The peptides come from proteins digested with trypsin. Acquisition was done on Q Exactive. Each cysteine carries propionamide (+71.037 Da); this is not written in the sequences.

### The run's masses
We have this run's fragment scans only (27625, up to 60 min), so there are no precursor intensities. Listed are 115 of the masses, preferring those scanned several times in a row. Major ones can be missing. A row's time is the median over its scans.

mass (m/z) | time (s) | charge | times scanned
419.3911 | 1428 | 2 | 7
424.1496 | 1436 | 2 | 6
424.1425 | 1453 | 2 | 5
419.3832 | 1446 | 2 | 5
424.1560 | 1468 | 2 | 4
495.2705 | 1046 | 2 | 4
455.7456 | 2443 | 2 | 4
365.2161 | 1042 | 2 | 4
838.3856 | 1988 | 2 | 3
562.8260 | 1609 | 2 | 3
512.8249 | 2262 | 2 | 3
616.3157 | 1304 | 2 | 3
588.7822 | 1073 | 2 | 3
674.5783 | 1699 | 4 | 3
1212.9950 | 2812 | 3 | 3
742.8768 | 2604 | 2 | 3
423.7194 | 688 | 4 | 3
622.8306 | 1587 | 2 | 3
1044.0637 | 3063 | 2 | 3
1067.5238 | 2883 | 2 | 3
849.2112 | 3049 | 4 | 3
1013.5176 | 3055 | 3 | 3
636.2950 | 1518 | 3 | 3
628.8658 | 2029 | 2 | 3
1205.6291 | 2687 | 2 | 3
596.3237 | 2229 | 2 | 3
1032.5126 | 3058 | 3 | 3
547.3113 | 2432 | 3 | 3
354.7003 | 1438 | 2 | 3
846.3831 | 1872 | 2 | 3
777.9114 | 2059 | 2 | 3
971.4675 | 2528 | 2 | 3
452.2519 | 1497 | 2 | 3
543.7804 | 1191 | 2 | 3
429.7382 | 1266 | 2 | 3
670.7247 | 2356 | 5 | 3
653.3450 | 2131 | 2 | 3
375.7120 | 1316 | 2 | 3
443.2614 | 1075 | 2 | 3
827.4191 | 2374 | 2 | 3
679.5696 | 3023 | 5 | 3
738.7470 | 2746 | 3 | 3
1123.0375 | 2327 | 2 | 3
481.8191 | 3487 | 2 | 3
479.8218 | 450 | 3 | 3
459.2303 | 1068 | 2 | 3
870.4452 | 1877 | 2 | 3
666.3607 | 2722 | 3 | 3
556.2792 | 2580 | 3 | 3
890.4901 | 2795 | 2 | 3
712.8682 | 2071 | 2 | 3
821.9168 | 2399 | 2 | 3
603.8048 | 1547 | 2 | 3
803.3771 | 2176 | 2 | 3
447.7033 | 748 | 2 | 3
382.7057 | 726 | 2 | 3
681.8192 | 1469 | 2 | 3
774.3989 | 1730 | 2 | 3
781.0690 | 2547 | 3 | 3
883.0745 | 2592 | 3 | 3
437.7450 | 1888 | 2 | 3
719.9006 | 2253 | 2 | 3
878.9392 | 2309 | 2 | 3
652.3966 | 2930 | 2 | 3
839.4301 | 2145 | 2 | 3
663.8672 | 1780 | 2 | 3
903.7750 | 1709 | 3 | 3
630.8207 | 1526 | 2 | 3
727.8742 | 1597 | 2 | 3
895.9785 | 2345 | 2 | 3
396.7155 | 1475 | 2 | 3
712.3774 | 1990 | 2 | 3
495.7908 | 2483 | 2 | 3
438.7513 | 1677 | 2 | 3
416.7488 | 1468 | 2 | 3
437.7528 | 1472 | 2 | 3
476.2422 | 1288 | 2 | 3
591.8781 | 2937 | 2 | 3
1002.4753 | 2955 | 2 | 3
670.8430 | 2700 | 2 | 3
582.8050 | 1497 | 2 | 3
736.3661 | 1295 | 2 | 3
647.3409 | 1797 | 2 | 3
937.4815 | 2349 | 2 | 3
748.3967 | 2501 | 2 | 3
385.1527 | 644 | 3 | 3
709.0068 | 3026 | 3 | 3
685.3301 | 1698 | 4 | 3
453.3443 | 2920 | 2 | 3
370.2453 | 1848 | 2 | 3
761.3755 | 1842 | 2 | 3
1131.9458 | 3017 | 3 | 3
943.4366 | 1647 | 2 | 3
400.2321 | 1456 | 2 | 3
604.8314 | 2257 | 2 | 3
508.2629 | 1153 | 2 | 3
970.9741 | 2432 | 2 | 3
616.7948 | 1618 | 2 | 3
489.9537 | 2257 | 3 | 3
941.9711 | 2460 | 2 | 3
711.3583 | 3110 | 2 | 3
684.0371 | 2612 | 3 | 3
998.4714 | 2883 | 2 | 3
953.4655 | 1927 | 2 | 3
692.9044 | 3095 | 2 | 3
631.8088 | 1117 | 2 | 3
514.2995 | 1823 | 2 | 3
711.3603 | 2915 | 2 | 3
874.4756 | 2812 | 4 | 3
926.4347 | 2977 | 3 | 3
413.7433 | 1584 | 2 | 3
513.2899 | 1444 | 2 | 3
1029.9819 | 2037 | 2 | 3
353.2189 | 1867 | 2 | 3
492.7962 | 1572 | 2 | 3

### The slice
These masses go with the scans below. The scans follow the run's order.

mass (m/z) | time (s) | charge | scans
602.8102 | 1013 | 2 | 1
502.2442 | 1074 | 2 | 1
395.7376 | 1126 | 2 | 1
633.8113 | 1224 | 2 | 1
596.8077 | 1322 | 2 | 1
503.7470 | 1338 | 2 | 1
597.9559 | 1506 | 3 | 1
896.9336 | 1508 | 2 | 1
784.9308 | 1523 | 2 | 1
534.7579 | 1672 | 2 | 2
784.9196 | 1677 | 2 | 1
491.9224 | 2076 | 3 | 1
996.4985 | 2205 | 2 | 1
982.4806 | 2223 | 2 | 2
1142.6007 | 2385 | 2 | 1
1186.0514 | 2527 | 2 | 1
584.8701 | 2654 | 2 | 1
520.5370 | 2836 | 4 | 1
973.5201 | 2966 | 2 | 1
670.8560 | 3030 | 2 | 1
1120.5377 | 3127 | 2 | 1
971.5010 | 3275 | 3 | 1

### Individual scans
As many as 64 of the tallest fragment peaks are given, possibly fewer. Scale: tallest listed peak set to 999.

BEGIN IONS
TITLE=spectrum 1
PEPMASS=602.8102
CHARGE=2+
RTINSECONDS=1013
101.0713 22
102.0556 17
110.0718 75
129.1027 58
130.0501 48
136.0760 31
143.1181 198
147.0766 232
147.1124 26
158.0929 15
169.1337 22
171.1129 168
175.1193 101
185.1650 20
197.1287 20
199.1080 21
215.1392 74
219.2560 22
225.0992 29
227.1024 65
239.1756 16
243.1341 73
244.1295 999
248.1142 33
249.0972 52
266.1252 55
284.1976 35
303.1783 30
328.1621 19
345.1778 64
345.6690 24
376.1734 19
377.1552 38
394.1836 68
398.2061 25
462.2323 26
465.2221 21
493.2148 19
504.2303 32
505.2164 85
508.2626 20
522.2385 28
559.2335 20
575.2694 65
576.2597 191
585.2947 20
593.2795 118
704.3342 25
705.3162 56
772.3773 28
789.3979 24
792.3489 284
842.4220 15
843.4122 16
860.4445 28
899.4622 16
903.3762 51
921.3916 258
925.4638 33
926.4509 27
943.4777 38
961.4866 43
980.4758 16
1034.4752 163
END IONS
Top hit: QHQQAPVATPQ 0.99
Matched peaks: y2 (244.1295), y1 (147.0766), internal VA-CO (143.1181), internal VA (171.1129), b5 (593.2795), b4-NH3 (505.2164), imm. H (110.0718), b3 (394.1836), y2-NH3 (227.1024), b5-H2O (575.2694), y3 (345.1778), b2 (266.1252), b2-NH3 (249.0972), y1-NH3 (130.0501), b9 (961.4866), b3-NH3 (377.1552), b9-H2O (943.4777), b2-H2O (248.1142), b4-H2O (504.2303), b7-NH3 (772.3773), b4 (522.2385), b8 (860.4445), y4-H2O (398.2061), b7 (789.3979), b6++ (345.6690), internal PV-CO (169.1337), a1 (101.0713), internal TP (199.1080), internal HQQA (465.2221), internal PV (197.1287), b3-H2O (376.1734), internal QQA (328.1621), b8-NH3 (843.4122), b8-H2O (842.4220)

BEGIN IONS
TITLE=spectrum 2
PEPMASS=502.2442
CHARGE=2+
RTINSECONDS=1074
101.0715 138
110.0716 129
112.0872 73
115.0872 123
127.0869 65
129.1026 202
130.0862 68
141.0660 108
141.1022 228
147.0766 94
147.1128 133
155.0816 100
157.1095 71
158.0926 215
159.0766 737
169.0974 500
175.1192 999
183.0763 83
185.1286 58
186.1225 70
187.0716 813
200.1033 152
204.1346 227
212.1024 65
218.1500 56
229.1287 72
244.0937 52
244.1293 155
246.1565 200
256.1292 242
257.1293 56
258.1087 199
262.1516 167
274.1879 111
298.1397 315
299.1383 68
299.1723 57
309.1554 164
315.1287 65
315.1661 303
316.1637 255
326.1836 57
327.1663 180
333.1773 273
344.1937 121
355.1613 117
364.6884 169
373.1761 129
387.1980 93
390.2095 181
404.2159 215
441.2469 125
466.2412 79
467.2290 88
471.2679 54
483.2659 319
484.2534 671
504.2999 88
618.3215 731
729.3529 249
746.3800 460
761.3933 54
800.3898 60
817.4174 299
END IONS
Top hit: DAAQDLQSR 0.99
Matched peaks: y1 (175.1192), b2 (187.0716), a2 (159.0766), y5 (618.3215), y6 (746.3800), y7 (817.4174), y6-NH3 (729.3529), y1-NH3 (158.0926), b3 (258.1087), y3 (390.2095), y6-H2O++ (364.6884), y2 (262.1516), internal AQ (200.1033), imm. Q (101.0715), imm. R-NH3 (112.0872), y1-H2O (157.1095), internal AQD (315.1287), y7-NH3 (800.3898), internal QD (244.0937)

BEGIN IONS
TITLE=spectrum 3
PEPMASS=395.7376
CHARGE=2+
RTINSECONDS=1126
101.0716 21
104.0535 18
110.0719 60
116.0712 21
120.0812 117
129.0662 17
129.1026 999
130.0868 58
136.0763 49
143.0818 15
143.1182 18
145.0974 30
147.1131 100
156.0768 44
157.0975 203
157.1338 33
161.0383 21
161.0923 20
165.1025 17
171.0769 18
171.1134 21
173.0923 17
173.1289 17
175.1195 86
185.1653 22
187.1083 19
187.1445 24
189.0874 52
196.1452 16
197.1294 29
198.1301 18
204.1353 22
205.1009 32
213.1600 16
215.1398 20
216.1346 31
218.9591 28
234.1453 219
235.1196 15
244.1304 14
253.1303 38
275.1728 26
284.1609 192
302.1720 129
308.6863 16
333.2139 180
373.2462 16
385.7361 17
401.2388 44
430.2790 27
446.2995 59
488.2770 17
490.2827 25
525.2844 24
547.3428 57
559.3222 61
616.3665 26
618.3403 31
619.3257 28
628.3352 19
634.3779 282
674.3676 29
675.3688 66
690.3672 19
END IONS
Top hit: GVSTIVSK 0.99
Matched peaks: a2 (129.1026), y6 (634.3779), y2 (234.1453), b2 (157.0975), internal STI-H2O (284.1609), y3 (333.2139), internal STI (302.1720), y1 (147.1131), y4 (446.2995), y1-NH3 (130.0868), y5 (547.3428), internal ST (189.0874), internal VSTI (401.2388), a3 (216.1346), y6-H2O (616.3665), internal IV-CO (185.1653), internal ST-CO (161.0923), y4-NH3++ (215.1398), internal VS (187.1083), internal ST-H2O (171.0769), internal IV (213.1600), y6-H2O++ (308.6863), b3 (244.1304)

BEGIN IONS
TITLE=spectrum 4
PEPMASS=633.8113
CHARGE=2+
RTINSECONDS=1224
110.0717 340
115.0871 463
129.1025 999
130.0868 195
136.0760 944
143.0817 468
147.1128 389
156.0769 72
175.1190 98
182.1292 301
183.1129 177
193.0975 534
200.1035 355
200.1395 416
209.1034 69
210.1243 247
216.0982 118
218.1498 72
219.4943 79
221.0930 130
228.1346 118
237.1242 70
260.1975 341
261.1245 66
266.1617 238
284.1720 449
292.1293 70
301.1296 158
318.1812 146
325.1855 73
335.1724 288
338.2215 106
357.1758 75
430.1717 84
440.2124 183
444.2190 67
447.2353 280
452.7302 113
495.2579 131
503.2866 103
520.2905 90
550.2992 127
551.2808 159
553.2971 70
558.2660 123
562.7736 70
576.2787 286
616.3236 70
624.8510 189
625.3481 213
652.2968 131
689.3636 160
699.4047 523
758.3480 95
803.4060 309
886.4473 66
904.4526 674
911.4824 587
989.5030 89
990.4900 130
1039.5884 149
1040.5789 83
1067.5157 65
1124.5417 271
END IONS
Top hit: AAGYTNIEYHK 0.99
Matched peaks: y1-H2O (129.1025), imm. Y (136.0760), y7 (904.4526), internal GY-CO (193.0975), b2 (143.0817), a2 (115.0871), y2 (284.1720), internal NI-CO (200.1395), y1 (147.1128), b3 (200.1035), imm. H (110.0717), y6 (803.4060), y4 (576.2787), y3 (447.2353), y9 (1124.5417), y2-H2O (266.1617), y1-NH3 (130.0868), y5 (689.3636), internal YH (301.1296), internal GY (221.0930), y4-H2O (558.2660), internal NI (228.1346), internal TN (216.0982), y7++ (452.7302), internal EYH (430.1717), internal NIE (357.1758), y9++ (562.7736), internal AGY (292.1293), y7-NH3++ (444.2190), y7-H2O (886.4473), y8 (1067.5157)

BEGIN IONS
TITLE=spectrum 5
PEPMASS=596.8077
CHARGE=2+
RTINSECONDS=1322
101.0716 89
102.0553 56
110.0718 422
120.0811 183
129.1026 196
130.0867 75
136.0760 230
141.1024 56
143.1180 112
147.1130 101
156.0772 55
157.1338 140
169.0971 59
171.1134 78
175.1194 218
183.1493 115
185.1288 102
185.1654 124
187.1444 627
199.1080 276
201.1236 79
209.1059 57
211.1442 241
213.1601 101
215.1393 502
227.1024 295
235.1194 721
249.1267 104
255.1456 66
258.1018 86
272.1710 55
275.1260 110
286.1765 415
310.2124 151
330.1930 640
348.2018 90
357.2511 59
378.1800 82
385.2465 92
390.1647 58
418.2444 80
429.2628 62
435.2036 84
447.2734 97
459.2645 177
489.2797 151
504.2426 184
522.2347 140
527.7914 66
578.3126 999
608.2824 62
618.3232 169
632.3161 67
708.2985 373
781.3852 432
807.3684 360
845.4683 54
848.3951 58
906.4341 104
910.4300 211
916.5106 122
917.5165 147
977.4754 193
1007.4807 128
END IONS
Top hit: TLAVVGESGCGK isolated at M+1 0.99
Matched peaks: a2 (187.1444), b2 (215.1393), b3 (286.1765), y7 (708.2985), y8 (807.3684), y1-H2O (129.1026), y10 (977.4754), y5 (522.2347), y9 (906.4341), y1 (147.1130), b4 (385.2465), y4 (435.2036), y3 (378.1800), y1-NH3 (130.0867), a4 (357.2511), imm. E (102.0553)

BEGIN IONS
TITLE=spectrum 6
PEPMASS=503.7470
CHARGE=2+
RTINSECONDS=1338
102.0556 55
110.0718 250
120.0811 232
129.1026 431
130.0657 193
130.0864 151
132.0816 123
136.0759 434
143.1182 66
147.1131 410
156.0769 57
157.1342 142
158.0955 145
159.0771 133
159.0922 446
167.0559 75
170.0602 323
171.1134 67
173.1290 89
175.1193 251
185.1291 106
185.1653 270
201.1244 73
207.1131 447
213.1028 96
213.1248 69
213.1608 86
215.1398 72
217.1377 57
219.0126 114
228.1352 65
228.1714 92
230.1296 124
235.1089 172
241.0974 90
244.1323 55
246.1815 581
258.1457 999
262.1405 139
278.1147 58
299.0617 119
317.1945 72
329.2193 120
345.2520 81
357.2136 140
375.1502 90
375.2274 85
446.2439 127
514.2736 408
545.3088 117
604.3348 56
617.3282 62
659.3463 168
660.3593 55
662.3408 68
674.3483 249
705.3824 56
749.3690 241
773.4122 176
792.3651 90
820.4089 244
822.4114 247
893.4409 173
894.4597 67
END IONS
Top hit: WASSEALDK 0.99
Matched peaks: imm. W (159.0922), y1-H2O (129.1026), y1 (147.1131), y8 (820.4089), y7 (749.3690), y1-NH3 (130.0864), y3-H2O (357.2136), y2 (262.1405), a2 (230.1296), y3 (375.2274), y6 (662.3408), imm. E (102.0556), y2-H2O (244.1323)
Looks chimeric with: IAYNVEAAR/2 at m/z 503.77, with y1 (175.1193), b2 (185.1291), y3 (317.1945), y5 (545.3088), y6 (659.3463), y7 (822.4114)

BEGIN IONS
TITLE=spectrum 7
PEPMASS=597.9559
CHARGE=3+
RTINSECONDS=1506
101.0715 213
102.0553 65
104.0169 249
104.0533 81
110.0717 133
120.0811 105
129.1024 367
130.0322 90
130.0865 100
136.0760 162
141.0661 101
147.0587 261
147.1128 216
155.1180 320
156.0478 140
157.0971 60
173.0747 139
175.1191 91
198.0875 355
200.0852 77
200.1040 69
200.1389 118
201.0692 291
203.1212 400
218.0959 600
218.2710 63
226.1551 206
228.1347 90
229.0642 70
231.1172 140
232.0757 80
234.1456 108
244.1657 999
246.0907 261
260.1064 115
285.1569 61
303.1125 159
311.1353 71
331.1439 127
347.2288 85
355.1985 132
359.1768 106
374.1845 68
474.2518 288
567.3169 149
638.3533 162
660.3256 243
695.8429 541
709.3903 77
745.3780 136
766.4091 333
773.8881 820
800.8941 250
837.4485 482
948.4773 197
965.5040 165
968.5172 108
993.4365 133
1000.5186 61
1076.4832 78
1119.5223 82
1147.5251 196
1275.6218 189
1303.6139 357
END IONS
Top hit: ACGVAGIRPGEYCEPK 0.90
Matched peaks: y2 (244.1657), y14++ (773.8881), a2 (218.0959), y12++ (695.8429), y1-H2O (129.1024), b2 (246.0907), y11++ (660.3256), y1 (147.1128), y2-H2O (226.1551), imm. Y (136.0760), b3 (303.1125), y13++ (745.3780), y8 (993.4365), y3-H2O (355.1985), internal CGV (331.1439), y1-NH3 (130.0865), internal GVA (228.1347), imm. E (102.0553), internal GVAG (285.1569)
Looks chimeric with: VMQAGAAGYLSK/2 at m/z 598.31, with b2 (231.1172), y2 (234.1456), y3 (347.2288), b3 (359.1768), y5 (567.3169), y6 (638.3533), y7 (709.3903), y8 (766.4091), y9 (837.4485), y10 (965.5040)

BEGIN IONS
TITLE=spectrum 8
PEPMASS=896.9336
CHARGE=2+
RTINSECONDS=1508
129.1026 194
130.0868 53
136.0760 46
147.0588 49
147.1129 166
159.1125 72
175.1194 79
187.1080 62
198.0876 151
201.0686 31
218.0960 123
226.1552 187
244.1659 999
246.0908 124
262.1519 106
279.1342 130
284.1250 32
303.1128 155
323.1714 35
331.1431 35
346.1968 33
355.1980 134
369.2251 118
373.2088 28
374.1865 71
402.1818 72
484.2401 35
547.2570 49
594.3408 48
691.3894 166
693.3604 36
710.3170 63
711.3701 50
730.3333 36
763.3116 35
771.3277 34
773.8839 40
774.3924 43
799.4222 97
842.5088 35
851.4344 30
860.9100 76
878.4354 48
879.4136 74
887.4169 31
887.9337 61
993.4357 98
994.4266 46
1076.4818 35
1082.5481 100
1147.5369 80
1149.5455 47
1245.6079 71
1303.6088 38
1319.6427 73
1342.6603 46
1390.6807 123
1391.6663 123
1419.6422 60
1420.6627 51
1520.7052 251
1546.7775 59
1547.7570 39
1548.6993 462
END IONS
Top hit: ACGVAGIRPGEYCEPK isolated at M+1 0.99
Matched peaks: y2 (244.1659), b14 (1548.6993), a14 (1520.7052), y1-H2O (129.1026), y2-H2O (226.1552), y1 (147.1129), b3 (303.1128), y3-H2O (355.1980), b2 (246.0908), a2 (218.0960), a13 (1391.6663), y12 (1390.6807), b11 (1082.5481), y8 (993.4357), b8 (799.4222), y15++ (860.9100), y11 (1319.6427), b4 (402.1818), b12 (1245.6079), a4 (374.1865), y5 (710.3170), b13 (1419.6422), y14 (1546.7775), y1-NH3 (130.0868), y4 (547.2570), y9 (1149.5455), imm. Y (136.0760), y14++ 13C (774.3924), y14++ (773.8839), internal CGV (331.1431), internal PGE (284.1250), precursor-H2O++ (887.4169), y3 (373.2088)

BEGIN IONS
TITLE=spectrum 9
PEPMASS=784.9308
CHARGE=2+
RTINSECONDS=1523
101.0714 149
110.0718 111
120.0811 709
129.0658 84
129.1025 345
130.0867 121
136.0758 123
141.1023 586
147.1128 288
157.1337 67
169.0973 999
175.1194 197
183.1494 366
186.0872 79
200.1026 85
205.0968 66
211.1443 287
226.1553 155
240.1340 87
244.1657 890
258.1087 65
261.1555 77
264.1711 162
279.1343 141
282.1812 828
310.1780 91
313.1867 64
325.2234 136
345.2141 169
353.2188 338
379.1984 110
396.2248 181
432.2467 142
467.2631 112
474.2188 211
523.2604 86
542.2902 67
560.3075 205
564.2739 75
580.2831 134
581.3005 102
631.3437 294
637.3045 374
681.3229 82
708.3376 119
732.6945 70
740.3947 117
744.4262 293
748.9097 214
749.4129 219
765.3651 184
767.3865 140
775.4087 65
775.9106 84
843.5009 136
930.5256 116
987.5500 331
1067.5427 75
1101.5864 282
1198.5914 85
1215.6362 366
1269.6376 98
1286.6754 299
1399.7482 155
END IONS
Top hit: APLANNGSVLAQSTPK isolated at M+1 0.99
Matched peaks: b2 (169.0973), y2 (244.1657), b3 (282.1812), a2 (141.1023), internal PL-CO (183.1494), y12 (1215.6362), y1-H2O (129.1025), b4 (353.2188), y10 (987.5500), y13 (1286.6754), y6 (631.3437), y7 (744.4262), y1 (147.1128), internal PL (211.1443), y11 (1101.5864), y15++ 13C (749.4129), y15++ (748.9097), y5 (560.3075), internal PLAN (396.2248), y3 (345.2141), b3-H2O (264.1711), y2-H2O (226.1553), y14 (1399.7482), imm. Q (101.0714), y4 (432.2467), y8 (843.5009), a4 (325.2234), y1-NH3 (130.0867), b8-NH3 (708.3376), y15-NH3++ (740.3947), y9 (930.5256), b5 (467.2631), b6 (581.3005), y13-NH3 (1269.6376), internal AQ (200.1026), precursor-NH3++ (775.9106), internal AN (186.0872), b6-NH3 (564.2739), y5-H2O (542.2902), internal LAQ (313.1867)

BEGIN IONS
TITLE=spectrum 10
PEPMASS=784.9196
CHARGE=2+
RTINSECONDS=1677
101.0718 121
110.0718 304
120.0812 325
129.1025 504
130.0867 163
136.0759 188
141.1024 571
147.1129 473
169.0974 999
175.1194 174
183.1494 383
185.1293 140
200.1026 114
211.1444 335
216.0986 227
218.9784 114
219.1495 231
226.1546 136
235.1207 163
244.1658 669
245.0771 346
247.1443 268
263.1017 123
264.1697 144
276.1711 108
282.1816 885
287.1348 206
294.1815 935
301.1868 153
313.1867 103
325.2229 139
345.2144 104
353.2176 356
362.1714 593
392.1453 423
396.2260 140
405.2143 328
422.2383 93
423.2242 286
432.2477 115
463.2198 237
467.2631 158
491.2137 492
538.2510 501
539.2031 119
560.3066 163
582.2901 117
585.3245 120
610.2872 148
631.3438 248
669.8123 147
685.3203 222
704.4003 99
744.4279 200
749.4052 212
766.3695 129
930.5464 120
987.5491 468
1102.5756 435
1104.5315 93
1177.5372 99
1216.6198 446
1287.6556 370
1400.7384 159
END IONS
Top hit: APLANN(+0.98)GSVLAQSTPK 0.99
Matched peaks: b2 (169.0974), b3 (282.1816), y2 (244.1658), a2 (141.1024), y1-H2O (129.1025), y1 (147.1129), y10 (987.5491), y12 (1216.6198), y11 (1102.5756), internal PL-CO (183.1494), y13 (1287.6556), b4 (353.2176), internal PL (211.1444), y6 (631.3438), internal QS (216.0986), y15++ (749.4052), internal AQS (287.1348), y7 (744.4279), y1-NH3 (130.0867), y5 (560.3066), y14 (1400.7384), b5 (467.2631), b3-H2O (264.1697), internal PLAN (396.2260), internal LA (185.1293), a4 (325.2229), y2-H2O (226.1546), imm. Q (101.0718), b6 (582.2901), y4 (432.2477), internal AQ (200.1026), y3 (345.2144), internal LAQ (313.1867)

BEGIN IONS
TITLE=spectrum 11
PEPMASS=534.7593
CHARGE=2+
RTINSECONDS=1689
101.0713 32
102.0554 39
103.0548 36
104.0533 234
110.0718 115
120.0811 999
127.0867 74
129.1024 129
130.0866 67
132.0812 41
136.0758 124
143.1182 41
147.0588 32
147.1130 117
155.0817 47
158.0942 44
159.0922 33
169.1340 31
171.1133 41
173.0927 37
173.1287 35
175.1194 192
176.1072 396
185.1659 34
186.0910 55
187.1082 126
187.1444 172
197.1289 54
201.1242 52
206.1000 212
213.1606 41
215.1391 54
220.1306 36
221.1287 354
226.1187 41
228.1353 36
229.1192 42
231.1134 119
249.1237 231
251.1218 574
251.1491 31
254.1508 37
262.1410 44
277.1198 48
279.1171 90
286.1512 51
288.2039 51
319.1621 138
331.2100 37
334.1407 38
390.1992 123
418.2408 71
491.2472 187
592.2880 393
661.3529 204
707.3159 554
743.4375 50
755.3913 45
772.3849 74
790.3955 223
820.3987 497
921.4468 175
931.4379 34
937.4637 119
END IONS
Top hit: FTIDCSGVR 0.90
Matched peaks: imm. F (120.0811), y6 (707.3159), y7 (820.3987), y5 (592.2880), a2 (221.1287), b2 (249.1237), y1 (175.1194), y8 (921.4468), internal TI-CO (187.1444), b2-H2O (231.1134), y4 (418.2408), internal TI (215.1391), internal TI-H2O (197.1289), internal ID-CO (201.1242), y1-NH3 (158.0942), internal ID (229.1192), y3 (331.2100)

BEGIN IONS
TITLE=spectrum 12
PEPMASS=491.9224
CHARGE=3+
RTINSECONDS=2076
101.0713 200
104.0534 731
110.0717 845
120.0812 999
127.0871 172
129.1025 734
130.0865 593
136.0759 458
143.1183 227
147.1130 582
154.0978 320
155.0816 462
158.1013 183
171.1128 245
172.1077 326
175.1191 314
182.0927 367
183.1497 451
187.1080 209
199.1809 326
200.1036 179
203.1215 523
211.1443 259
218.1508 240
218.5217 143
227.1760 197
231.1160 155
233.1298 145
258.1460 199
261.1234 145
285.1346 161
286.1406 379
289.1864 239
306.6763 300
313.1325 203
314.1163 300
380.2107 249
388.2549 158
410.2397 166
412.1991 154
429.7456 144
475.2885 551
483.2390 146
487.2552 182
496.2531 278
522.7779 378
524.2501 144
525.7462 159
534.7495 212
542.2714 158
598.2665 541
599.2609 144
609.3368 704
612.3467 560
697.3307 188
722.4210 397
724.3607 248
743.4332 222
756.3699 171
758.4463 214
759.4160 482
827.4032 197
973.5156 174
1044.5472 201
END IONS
Top hit: QAMVADVFHSVAAK 0.99
Matched peaks: imm. F (120.0812), imm. H (110.0717), y1-H2O (129.1025), imm. M (104.0534), y1-NH3 (130.0865), y1 (147.1130), y6 (612.3467), y5 (475.2885), b6-H2O (598.2665), internal MV-CO (203.1215), y7 (759.4160), internal VAD (286.1406), y10++ (522.7779), b2-H2O (182.0927), a2 (172.1077), y6++ (306.6763), b3-NH3 (314.1163), y7++ (380.2107), internal VA (171.1128), y2 (218.1508), y3 (289.1864), internal VA-CO (143.1183), b10-H2O++ (534.7495), internal SV (187.1080), b3-H2O (313.1325), y10 (1044.5472), a1 (101.0713), internal SVA (258.1460), b7-H2O (697.3307), y9++ (487.2552), b2 (200.1036), y9 (973.5156), internal FH (285.1346), y4 (388.2549), internal MV (231.1160), b4-H2O (412.1991), b5-H2O (483.2390), y8++ (429.7456)

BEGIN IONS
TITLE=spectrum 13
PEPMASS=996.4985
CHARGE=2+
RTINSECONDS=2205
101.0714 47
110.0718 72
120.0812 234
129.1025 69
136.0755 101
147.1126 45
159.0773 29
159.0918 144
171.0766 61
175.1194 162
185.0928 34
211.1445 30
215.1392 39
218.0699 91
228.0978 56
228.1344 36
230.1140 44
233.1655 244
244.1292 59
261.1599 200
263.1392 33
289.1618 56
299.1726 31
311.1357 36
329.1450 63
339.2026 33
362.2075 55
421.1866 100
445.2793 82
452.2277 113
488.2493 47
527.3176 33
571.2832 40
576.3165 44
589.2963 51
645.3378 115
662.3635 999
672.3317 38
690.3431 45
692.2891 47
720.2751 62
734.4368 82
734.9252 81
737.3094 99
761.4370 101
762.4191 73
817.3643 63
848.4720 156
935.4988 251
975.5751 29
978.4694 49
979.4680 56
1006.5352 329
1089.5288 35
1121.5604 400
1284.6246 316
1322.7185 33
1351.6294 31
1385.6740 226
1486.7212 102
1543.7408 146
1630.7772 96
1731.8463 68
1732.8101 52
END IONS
Top hit: LFTSGTTYDASSVPIYNR 0.90
Matched peaks: y5 (662.3635), y10 (1121.5604), y9 (1006.5352), y11 (1284.6246), y8 (935.4988), a2 (233.1655), imm. F (120.0812), y12 (1385.6740), b2 (261.1599), y1 (175.1194), y7 (848.4720), y14 (1543.7408), y5-NH3 (645.3378), y3 (452.2277), y13 (1486.7212), y6 (761.4370), imm. Y (136.0755), y15 (1630.7772), y2 (289.1618), b3 (362.2075), b6-H2O (589.2963), b5-H2O (488.2493), b7-H2O (690.3431), internal PI (211.1445), internal GT (159.0773)

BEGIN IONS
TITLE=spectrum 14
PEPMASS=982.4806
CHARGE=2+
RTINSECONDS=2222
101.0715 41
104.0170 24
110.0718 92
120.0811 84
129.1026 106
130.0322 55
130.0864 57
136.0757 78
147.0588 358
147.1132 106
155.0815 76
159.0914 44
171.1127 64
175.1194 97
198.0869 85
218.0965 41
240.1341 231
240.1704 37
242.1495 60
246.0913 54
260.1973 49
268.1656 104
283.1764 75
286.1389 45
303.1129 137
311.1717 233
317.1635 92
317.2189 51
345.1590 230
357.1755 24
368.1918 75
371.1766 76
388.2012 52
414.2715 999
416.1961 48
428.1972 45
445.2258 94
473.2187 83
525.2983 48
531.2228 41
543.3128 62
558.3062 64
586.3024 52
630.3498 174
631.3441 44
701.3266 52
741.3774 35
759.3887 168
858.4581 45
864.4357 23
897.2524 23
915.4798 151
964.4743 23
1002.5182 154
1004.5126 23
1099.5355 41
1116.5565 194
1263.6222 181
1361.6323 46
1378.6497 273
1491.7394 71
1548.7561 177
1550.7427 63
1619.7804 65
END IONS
Top hit: LGCAGLDFNSGVESEPGIK 0.99
Matched peaks: y4 (414.2715), y13 (1378.6497), b3 (345.1590), y11 (1116.5565), y12 (1263.6222), y15 (1548.7561), y6 (630.3498), y7 (759.3887), y10 (1002.5182), y9 (915.4798), internal GCA (303.1129), y1-H2O (129.1026), y1 (147.1132), internal PGI (268.1656), a5 (445.2258), a3 (317.1635), imm. F (120.0811), b5 (473.2187), internal PG (155.0815), y14 (1491.7394), y16 (1619.7804), b2 (171.1127), a6 (558.3062), y5 (543.3128), internal AGL (242.1495), y1-NH3 (130.0864), internal CA (246.0913), a4 (388.2012), b7 (701.3266), b6 (586.3024), y3 (317.2189), y2 (260.1973), y5-H2O (525.2983), b4 (416.1961), y13-NH3 (1361.6323), y8 (858.4581), internal GLD (286.1389), y11-NH3 (1099.5355), internal CA-CO (218.0965), y7-H2O (741.3774), internal AGLD (357.1755)

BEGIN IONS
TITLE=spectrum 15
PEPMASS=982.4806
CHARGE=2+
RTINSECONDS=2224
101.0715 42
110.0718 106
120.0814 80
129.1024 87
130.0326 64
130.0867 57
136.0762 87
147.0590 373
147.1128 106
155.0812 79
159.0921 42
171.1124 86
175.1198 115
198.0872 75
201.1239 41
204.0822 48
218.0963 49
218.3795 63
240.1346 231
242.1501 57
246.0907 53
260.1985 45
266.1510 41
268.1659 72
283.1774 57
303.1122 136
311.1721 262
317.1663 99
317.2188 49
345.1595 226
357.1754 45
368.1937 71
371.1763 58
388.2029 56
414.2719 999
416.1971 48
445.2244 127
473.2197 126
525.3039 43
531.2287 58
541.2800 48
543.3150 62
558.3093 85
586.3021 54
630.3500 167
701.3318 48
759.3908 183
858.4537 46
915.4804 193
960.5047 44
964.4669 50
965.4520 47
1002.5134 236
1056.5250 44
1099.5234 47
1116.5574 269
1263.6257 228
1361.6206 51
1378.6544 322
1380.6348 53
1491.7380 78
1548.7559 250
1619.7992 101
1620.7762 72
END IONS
The same precursor as scan 14 and at about the same time. Recurring here: scan 14's y9, y10, y11, y12, y13, y14, y15 and y16.
Top hit: LGCAGLDFNSGVESEPGIK 0.99
Matched peaks: y4 (414.2719), y13 (1378.6544), y11 (1116.5574), y15 (1548.7559), y10 (1002.5134), y12 (1263.6257), b3 (345.1595), y9 (915.4804), y7 (759.3908), y6 (630.3500), internal GCA (303.1122), a5 (445.2244), b5 (473.2197), y1 (147.1128), y16 (1619.7992), a3 (317.1663), y1-H2O (129.1024), b2 (171.1124), a6 (558.3093), imm. F (120.0814), internal PG (155.0812), y14 (1491.7380), internal PGI (268.1659), y5 (543.3150), y1-NH3 (130.0867), internal AGL (242.1501), a4 (388.2029), b6 (586.3021), internal CA (246.0907), y13-NH3 (1361.6206), internal CA-CO (218.0963), y3 (317.2188), b7 (701.3318), b4 (416.1971), y11-NH3 (1099.5234), y8 (858.4537), internal AGLD (357.1754), y2 (260.1985), y5-H2O (525.3039)

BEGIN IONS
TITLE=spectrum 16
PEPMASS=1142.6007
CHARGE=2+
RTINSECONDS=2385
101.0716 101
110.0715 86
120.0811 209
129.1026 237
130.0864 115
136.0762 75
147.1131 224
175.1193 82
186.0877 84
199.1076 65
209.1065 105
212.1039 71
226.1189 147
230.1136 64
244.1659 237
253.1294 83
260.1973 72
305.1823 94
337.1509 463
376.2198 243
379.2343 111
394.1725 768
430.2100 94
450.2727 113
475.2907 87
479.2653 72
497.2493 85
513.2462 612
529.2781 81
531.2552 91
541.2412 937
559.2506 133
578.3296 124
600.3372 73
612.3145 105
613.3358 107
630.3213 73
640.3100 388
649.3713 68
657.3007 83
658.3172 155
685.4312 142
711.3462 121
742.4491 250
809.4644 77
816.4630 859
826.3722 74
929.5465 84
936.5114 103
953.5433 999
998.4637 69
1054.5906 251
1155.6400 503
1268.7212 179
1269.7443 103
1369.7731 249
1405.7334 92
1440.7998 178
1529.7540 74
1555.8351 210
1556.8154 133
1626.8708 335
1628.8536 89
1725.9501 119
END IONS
Top hit: EPQGFVADATITTPNGPLVASAK 0.99
Matched peaks: y10 (953.5433), b5-H2O (541.2412), b4-H2O (394.1725), y12 (1155.6400), b3-H2O (337.1509), b6-H2O (640.3100), y17 (1626.8708), y11 (1054.5906), y8 (742.4491), y14 (1369.7731), y4 (376.2198), y1-H2O (129.1026), y1 (147.1131), y16 (1555.8351), imm. F (120.0811), y13 (1268.7212), y15 (1440.7998), b6 (658.3172), internal PQ (226.1189), y7 (685.4312), b5 (559.2506), y12++ (578.3296), b7-H2O (711.3462), y18 (1725.9501), y1-NH3 (130.0864), y10-NH3 (936.5114), imm. Q (101.0716), y3 (305.1823), internal PQGF (430.2100), a5 (531.2552), y5 (475.2907), internal QG (186.0877), internal PQGFV (529.2781), b8-H2O (826.3722), a6 (630.3213), internal PNGPL (479.2653), internal PN (212.1039), b10-H2O (998.4637), a2 (199.1076), internal ASA (230.1136)

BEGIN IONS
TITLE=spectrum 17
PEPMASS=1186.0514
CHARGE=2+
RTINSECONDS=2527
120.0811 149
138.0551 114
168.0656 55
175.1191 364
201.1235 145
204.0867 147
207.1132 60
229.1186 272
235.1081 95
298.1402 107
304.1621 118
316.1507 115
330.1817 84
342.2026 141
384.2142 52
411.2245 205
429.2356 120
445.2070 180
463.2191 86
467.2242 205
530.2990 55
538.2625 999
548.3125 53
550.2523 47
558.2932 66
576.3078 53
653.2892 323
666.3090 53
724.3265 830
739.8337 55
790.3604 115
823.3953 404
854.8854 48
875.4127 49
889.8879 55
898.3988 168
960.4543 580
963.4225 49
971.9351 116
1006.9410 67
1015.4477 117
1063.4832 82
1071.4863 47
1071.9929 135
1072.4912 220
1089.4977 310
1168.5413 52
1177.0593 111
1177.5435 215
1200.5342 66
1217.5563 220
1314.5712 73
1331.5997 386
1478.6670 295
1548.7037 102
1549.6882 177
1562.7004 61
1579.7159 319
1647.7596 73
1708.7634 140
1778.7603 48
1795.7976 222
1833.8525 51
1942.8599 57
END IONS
Top hit: LDLSFSETFNQEHVADAYER 0.99
Matched peaks: y4 (538.2625), y6 (724.3265), y8 (960.4543), y7 (823.3953), y11 (1331.5997), y1 (175.1191), y5 (653.2892), y13 (1579.7159), y9 (1089.4977), y12 (1478.6670), b2 (229.1186), y15 (1795.7976), y18++ 13C (1072.4912), y10 (1217.5563), precursor-NH3++ (1177.5435), b4-H2O (411.2245), y3 (467.2242), y15++ (898.3988), imm. F (120.0811), a2 (201.1235), b3 (342.2026), y14 (1708.7634), y18++ (1071.9929), b4 (429.2356), y2 (304.1621), y17++ (1015.4477), y16++ (971.9351), internal DLS (316.1507), y13++ (790.3604), internal DLS-H2O (298.1402), b13 (1548.7037), internal SF (235.1081), internal DLSF (463.2191), y18-NH3++ (1063.4832), y11-NH3 (1314.5712), b14 (1647.7596), y17-NH3++ (1006.9410), y10-NH3 (1200.5342), b5-H2O (558.2932), y13-NH3 (1562.7004), internal SF-CO (207.1132), y16 (1942.8599), y15-NH3++ (889.8879), y12++ (739.8337), b5 (576.3078), y11++ (666.3090), a5 (548.3125), b8-H2O (875.4127), y16-NH3++ (963.4225), y15-NH3 (1778.7603), y14++ (854.8854), y9-H2O (1071.4863)

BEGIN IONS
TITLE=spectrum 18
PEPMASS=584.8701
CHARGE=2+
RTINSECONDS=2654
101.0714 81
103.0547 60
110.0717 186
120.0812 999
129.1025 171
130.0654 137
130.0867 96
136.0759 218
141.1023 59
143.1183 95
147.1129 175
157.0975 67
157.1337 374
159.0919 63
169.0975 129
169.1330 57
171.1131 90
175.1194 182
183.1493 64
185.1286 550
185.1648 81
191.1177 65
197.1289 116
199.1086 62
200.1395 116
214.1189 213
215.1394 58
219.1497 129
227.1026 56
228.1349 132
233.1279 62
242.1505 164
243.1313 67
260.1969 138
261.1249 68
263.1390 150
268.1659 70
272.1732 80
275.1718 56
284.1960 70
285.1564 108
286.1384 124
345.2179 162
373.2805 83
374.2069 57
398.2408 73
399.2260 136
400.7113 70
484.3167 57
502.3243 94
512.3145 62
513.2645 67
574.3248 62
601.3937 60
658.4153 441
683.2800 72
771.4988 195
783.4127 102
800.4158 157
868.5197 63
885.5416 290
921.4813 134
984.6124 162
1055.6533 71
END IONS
Top hit: LAVNIGVEILK 0.99
Matched peaks: b2 (185.1286), y6 (658.4153), a2 (157.1337), y8 (885.5416), y7 (771.4988), y1 (147.1129), y1-H2O (129.1025), y9 (984.6124), y2 (260.1969), internal IGVE (399.2260), internal GVE (286.1384), internal AVN (285.1564), y1-NH3 (130.0867), y4 (502.3243), y3 (373.2805), b4 (398.2408), y10 (1055.6533), b3 (284.1960), y8-NH3 (868.5197), y5 (601.3937), y4-H2O (484.3167)

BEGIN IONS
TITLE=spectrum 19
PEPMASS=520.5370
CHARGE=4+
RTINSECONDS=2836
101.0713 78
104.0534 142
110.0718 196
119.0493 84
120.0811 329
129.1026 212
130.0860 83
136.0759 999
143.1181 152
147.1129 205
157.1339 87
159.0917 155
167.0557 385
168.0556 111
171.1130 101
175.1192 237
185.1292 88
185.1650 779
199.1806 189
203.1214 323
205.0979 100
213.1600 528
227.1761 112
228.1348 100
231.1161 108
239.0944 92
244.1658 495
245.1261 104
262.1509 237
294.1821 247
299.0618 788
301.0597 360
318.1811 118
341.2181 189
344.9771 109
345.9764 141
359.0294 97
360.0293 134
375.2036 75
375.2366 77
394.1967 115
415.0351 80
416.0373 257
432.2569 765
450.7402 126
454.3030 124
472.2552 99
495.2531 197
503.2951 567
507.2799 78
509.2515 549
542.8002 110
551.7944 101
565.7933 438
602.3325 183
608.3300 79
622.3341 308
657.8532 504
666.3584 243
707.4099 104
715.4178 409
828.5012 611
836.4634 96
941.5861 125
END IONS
Top hit: MVLGNHDLHLLAVYAGISR 0.99
Matched peaks: imm. Y (136.0759), y4 (432.2569), y5 (503.2951), b9++ (509.2515), b12++ (657.8532), b10++ (565.7933), a2 (203.1214), b11++ (622.3341), y6 (666.3584), y1 (175.1192), y2 (262.1509), imm. H (110.0718), imm. M (104.0534), b2 (231.1161), y2-NH3 (245.1261), y8 (836.4634), y3 (375.2366)
Looks chimeric with: VLILNLMPK/2 at m/z 520.83, with y1 (147.1129), b2 (213.1600), y2 (244.1658), y3 (375.2036), y5 (602.3325), y6 (715.4178), y7 (828.5012), y8 (941.5861)

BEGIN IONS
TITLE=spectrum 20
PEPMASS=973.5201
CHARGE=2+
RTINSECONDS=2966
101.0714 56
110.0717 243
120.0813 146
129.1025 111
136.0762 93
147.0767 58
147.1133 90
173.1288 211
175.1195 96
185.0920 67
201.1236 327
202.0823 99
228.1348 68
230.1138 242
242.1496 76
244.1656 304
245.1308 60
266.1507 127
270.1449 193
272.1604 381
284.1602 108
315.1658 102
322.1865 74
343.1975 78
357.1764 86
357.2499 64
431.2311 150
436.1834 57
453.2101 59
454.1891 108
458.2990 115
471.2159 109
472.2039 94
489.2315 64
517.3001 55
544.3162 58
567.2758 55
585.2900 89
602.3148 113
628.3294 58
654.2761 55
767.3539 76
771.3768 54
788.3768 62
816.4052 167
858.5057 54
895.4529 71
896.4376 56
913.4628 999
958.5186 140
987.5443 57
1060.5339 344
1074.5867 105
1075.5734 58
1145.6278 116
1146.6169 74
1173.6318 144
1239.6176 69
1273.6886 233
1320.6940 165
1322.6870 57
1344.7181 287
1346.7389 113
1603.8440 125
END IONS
Top hit: SSLSNIAGAASEGMLVTLPK 0.98
Matched peaks: y2 (244.1656), y14 (1344.7181), internal AAS (230.1138), y13 (1273.6886), b3-H2O (270.1449), y11 (1145.6278), y4 (458.2990), b6 (602.3148), y1-H2O (129.1025), b5-H2O (471.2159), y10 (1074.5867), internal LSN (315.1658), b5-NH3 (472.2039), y1 (147.1133), b6-NH3 (585.2900), b4-H2O (357.1764), internal IAG (242.1496), b5 (489.2315), y3 (357.2499), a2 (147.0767), y9 (987.5443), y8 (858.5057)

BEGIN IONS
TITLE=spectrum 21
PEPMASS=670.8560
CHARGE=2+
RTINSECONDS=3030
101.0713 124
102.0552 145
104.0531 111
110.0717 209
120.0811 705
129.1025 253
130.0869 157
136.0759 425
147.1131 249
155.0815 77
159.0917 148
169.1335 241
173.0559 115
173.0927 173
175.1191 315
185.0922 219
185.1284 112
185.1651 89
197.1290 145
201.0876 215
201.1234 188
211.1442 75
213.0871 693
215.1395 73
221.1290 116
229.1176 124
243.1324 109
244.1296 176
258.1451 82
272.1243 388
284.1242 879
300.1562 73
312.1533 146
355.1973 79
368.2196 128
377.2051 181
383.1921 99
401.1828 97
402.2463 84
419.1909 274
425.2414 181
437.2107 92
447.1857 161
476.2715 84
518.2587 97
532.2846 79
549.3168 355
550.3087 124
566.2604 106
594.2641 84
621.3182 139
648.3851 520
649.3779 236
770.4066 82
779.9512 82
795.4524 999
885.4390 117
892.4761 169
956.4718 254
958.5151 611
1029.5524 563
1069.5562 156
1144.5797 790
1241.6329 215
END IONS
Top hit: VPDAYFVFNLR 0.99
Matched peaks: y6 (795.4524), internal PDA (284.1242), y9 (1144.5797), imm. F (120.0811), internal PD (213.0871), y7 (958.5151), y8 (1029.5524), y5 (648.3851), imm. Y (136.0759), y4 (549.3168), y1 (175.1191), a2 (169.1335), internal PD-CO (185.0922), y10 (1241.6329), internal PDAY (447.1857), b3 (312.1533), b2 (197.1290), y10++ (621.3182), b4 (383.1921), y3 (402.2463), a4 (355.1973), y4-NH3 (532.2846)
Looks chimeric with: DGVIADFFVTEK/2 at m/z 670.84, with y1 (147.1131), b2 (173.0559), b3 (272.1243), y3 (377.2051), y4 (476.2715), y6 (770.4066), y7 (885.4390), y8 (956.4718), y9 (1069.5562)

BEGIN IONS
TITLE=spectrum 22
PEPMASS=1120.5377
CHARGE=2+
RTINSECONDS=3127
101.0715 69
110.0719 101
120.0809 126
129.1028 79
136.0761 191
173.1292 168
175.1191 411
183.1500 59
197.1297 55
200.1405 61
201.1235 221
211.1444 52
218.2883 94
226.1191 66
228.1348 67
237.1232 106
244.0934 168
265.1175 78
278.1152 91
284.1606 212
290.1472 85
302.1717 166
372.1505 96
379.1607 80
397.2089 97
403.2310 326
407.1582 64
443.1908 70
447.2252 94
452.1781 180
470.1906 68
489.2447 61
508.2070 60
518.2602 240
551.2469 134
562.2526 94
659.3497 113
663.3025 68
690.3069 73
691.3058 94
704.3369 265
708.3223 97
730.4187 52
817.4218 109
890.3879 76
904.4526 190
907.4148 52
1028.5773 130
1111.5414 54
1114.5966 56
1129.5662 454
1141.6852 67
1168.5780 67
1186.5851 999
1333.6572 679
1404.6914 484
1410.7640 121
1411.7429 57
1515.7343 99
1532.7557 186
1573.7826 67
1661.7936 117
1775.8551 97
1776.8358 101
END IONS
Top hit: SLTYNEQAFGPQSLWDLDR 0.99
Matched peaks: y10 (1186.5851), y11 (1333.6572), y12 (1404.6914), y9 (1129.5662), y1 (175.1191), y3 (403.2310), y5 (704.3369), y4 (518.2602), b2 (201.1235), b3-H2O (284.1606), imm. Y (136.0761), y7 (904.4526), y13 (1532.7557), a2 (173.1292), internal NE (244.0934), b3 (302.1717), imm. F (120.0809), y14 (1661.7936), y6 (817.4218), internal TY-CO (237.1232), y13-NH3 (1515.7343), b6 (708.3223), internal NEQ (372.1505), b5-NH3 (562.2526), b4-H2O (447.2252), internal YN (278.1152), y2 (290.1472), internal TYN (379.1607), internal TY (265.1175), b8-NH3 (890.3879), b6-H2O (690.3069), internal NEQA (443.1908), imm. Q (101.0715), y10-H2O (1168.5780), internal PQ (226.1191), internal YNE (407.1582), internal TYNE (508.2070), precursor-H2O++ (1111.5414), b8 (907.4148)

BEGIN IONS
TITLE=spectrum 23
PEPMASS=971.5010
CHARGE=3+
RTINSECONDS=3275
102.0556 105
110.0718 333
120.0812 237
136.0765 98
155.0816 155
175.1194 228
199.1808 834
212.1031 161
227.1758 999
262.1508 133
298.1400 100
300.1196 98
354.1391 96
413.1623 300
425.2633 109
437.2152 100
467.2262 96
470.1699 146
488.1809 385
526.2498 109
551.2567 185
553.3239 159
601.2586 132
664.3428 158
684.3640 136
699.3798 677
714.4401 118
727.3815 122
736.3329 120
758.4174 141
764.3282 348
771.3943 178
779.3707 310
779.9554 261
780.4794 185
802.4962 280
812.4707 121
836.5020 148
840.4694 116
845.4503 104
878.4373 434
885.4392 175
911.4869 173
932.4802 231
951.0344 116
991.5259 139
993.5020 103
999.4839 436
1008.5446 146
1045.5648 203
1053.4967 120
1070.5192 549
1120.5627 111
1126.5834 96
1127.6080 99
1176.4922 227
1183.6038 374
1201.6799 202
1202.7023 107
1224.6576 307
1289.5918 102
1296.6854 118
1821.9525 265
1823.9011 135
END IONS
Top hit: IIVPGMSDIYPAEDLLLANNSMGAHLR isolated at M+2 0.90
Matched peaks: b2 (227.1758), a2 (199.1808), y10 (1070.5192), y9 (999.4839), internal PGMSD (488.1809), y11 (1183.6038), imm. H (110.0718), y1 (175.1194), y7 (771.3943), y8 (885.4392), y5 (553.3239), y6 (684.3640), y10-NH3 (1053.4967), y12 (1296.6854), y3 (425.2633), internal PAEDL (526.2498), imm. E (102.0556), internal PAE (298.1400), imm. Y (136.0765)

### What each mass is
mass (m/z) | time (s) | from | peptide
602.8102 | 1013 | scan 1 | QHQQAPVATPQ
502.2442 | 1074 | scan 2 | DAAQDLQSR
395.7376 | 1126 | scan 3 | GVSTIVSK
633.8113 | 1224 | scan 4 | AAGYTNIEYHK
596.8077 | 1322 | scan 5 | TLAVVGESGCGK isolated at M+1
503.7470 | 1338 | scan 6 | WASSEALDK
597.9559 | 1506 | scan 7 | ACGVAGIRPGEYCEPK
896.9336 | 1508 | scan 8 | ACGVAGIRPGEYCEPK isolated at M+1
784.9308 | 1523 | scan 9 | APLANNGSVLAQSTPK isolated at M+1
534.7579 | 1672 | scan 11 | FTIDCSGVR
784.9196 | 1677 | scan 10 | APLANN(+0.98)GSVLAQSTPK
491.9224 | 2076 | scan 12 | QAMVADVFHSVAAK
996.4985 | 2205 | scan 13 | LFTSGTTYDASSVPIYNR
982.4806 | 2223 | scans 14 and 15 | LGCAGLDFNSGVESEPGIK
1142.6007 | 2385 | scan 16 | EPQGFVADATITTPNGPLVASAK
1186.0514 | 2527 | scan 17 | LDLSFSETFNQEHVADAYER
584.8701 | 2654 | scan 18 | LAVNIGVEILK
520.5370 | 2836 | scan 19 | MVLGNHDLHLLAVYAGISR
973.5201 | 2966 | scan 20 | SSLSNIAGAASEGMLVTLPK
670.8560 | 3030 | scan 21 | VPDAYFVFNLR
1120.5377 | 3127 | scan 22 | SLTYNEQAFGPQSLWDLDR
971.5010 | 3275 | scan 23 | IIVPGMSDIYPAEDLLLANNSMGAHLR isolated at M+2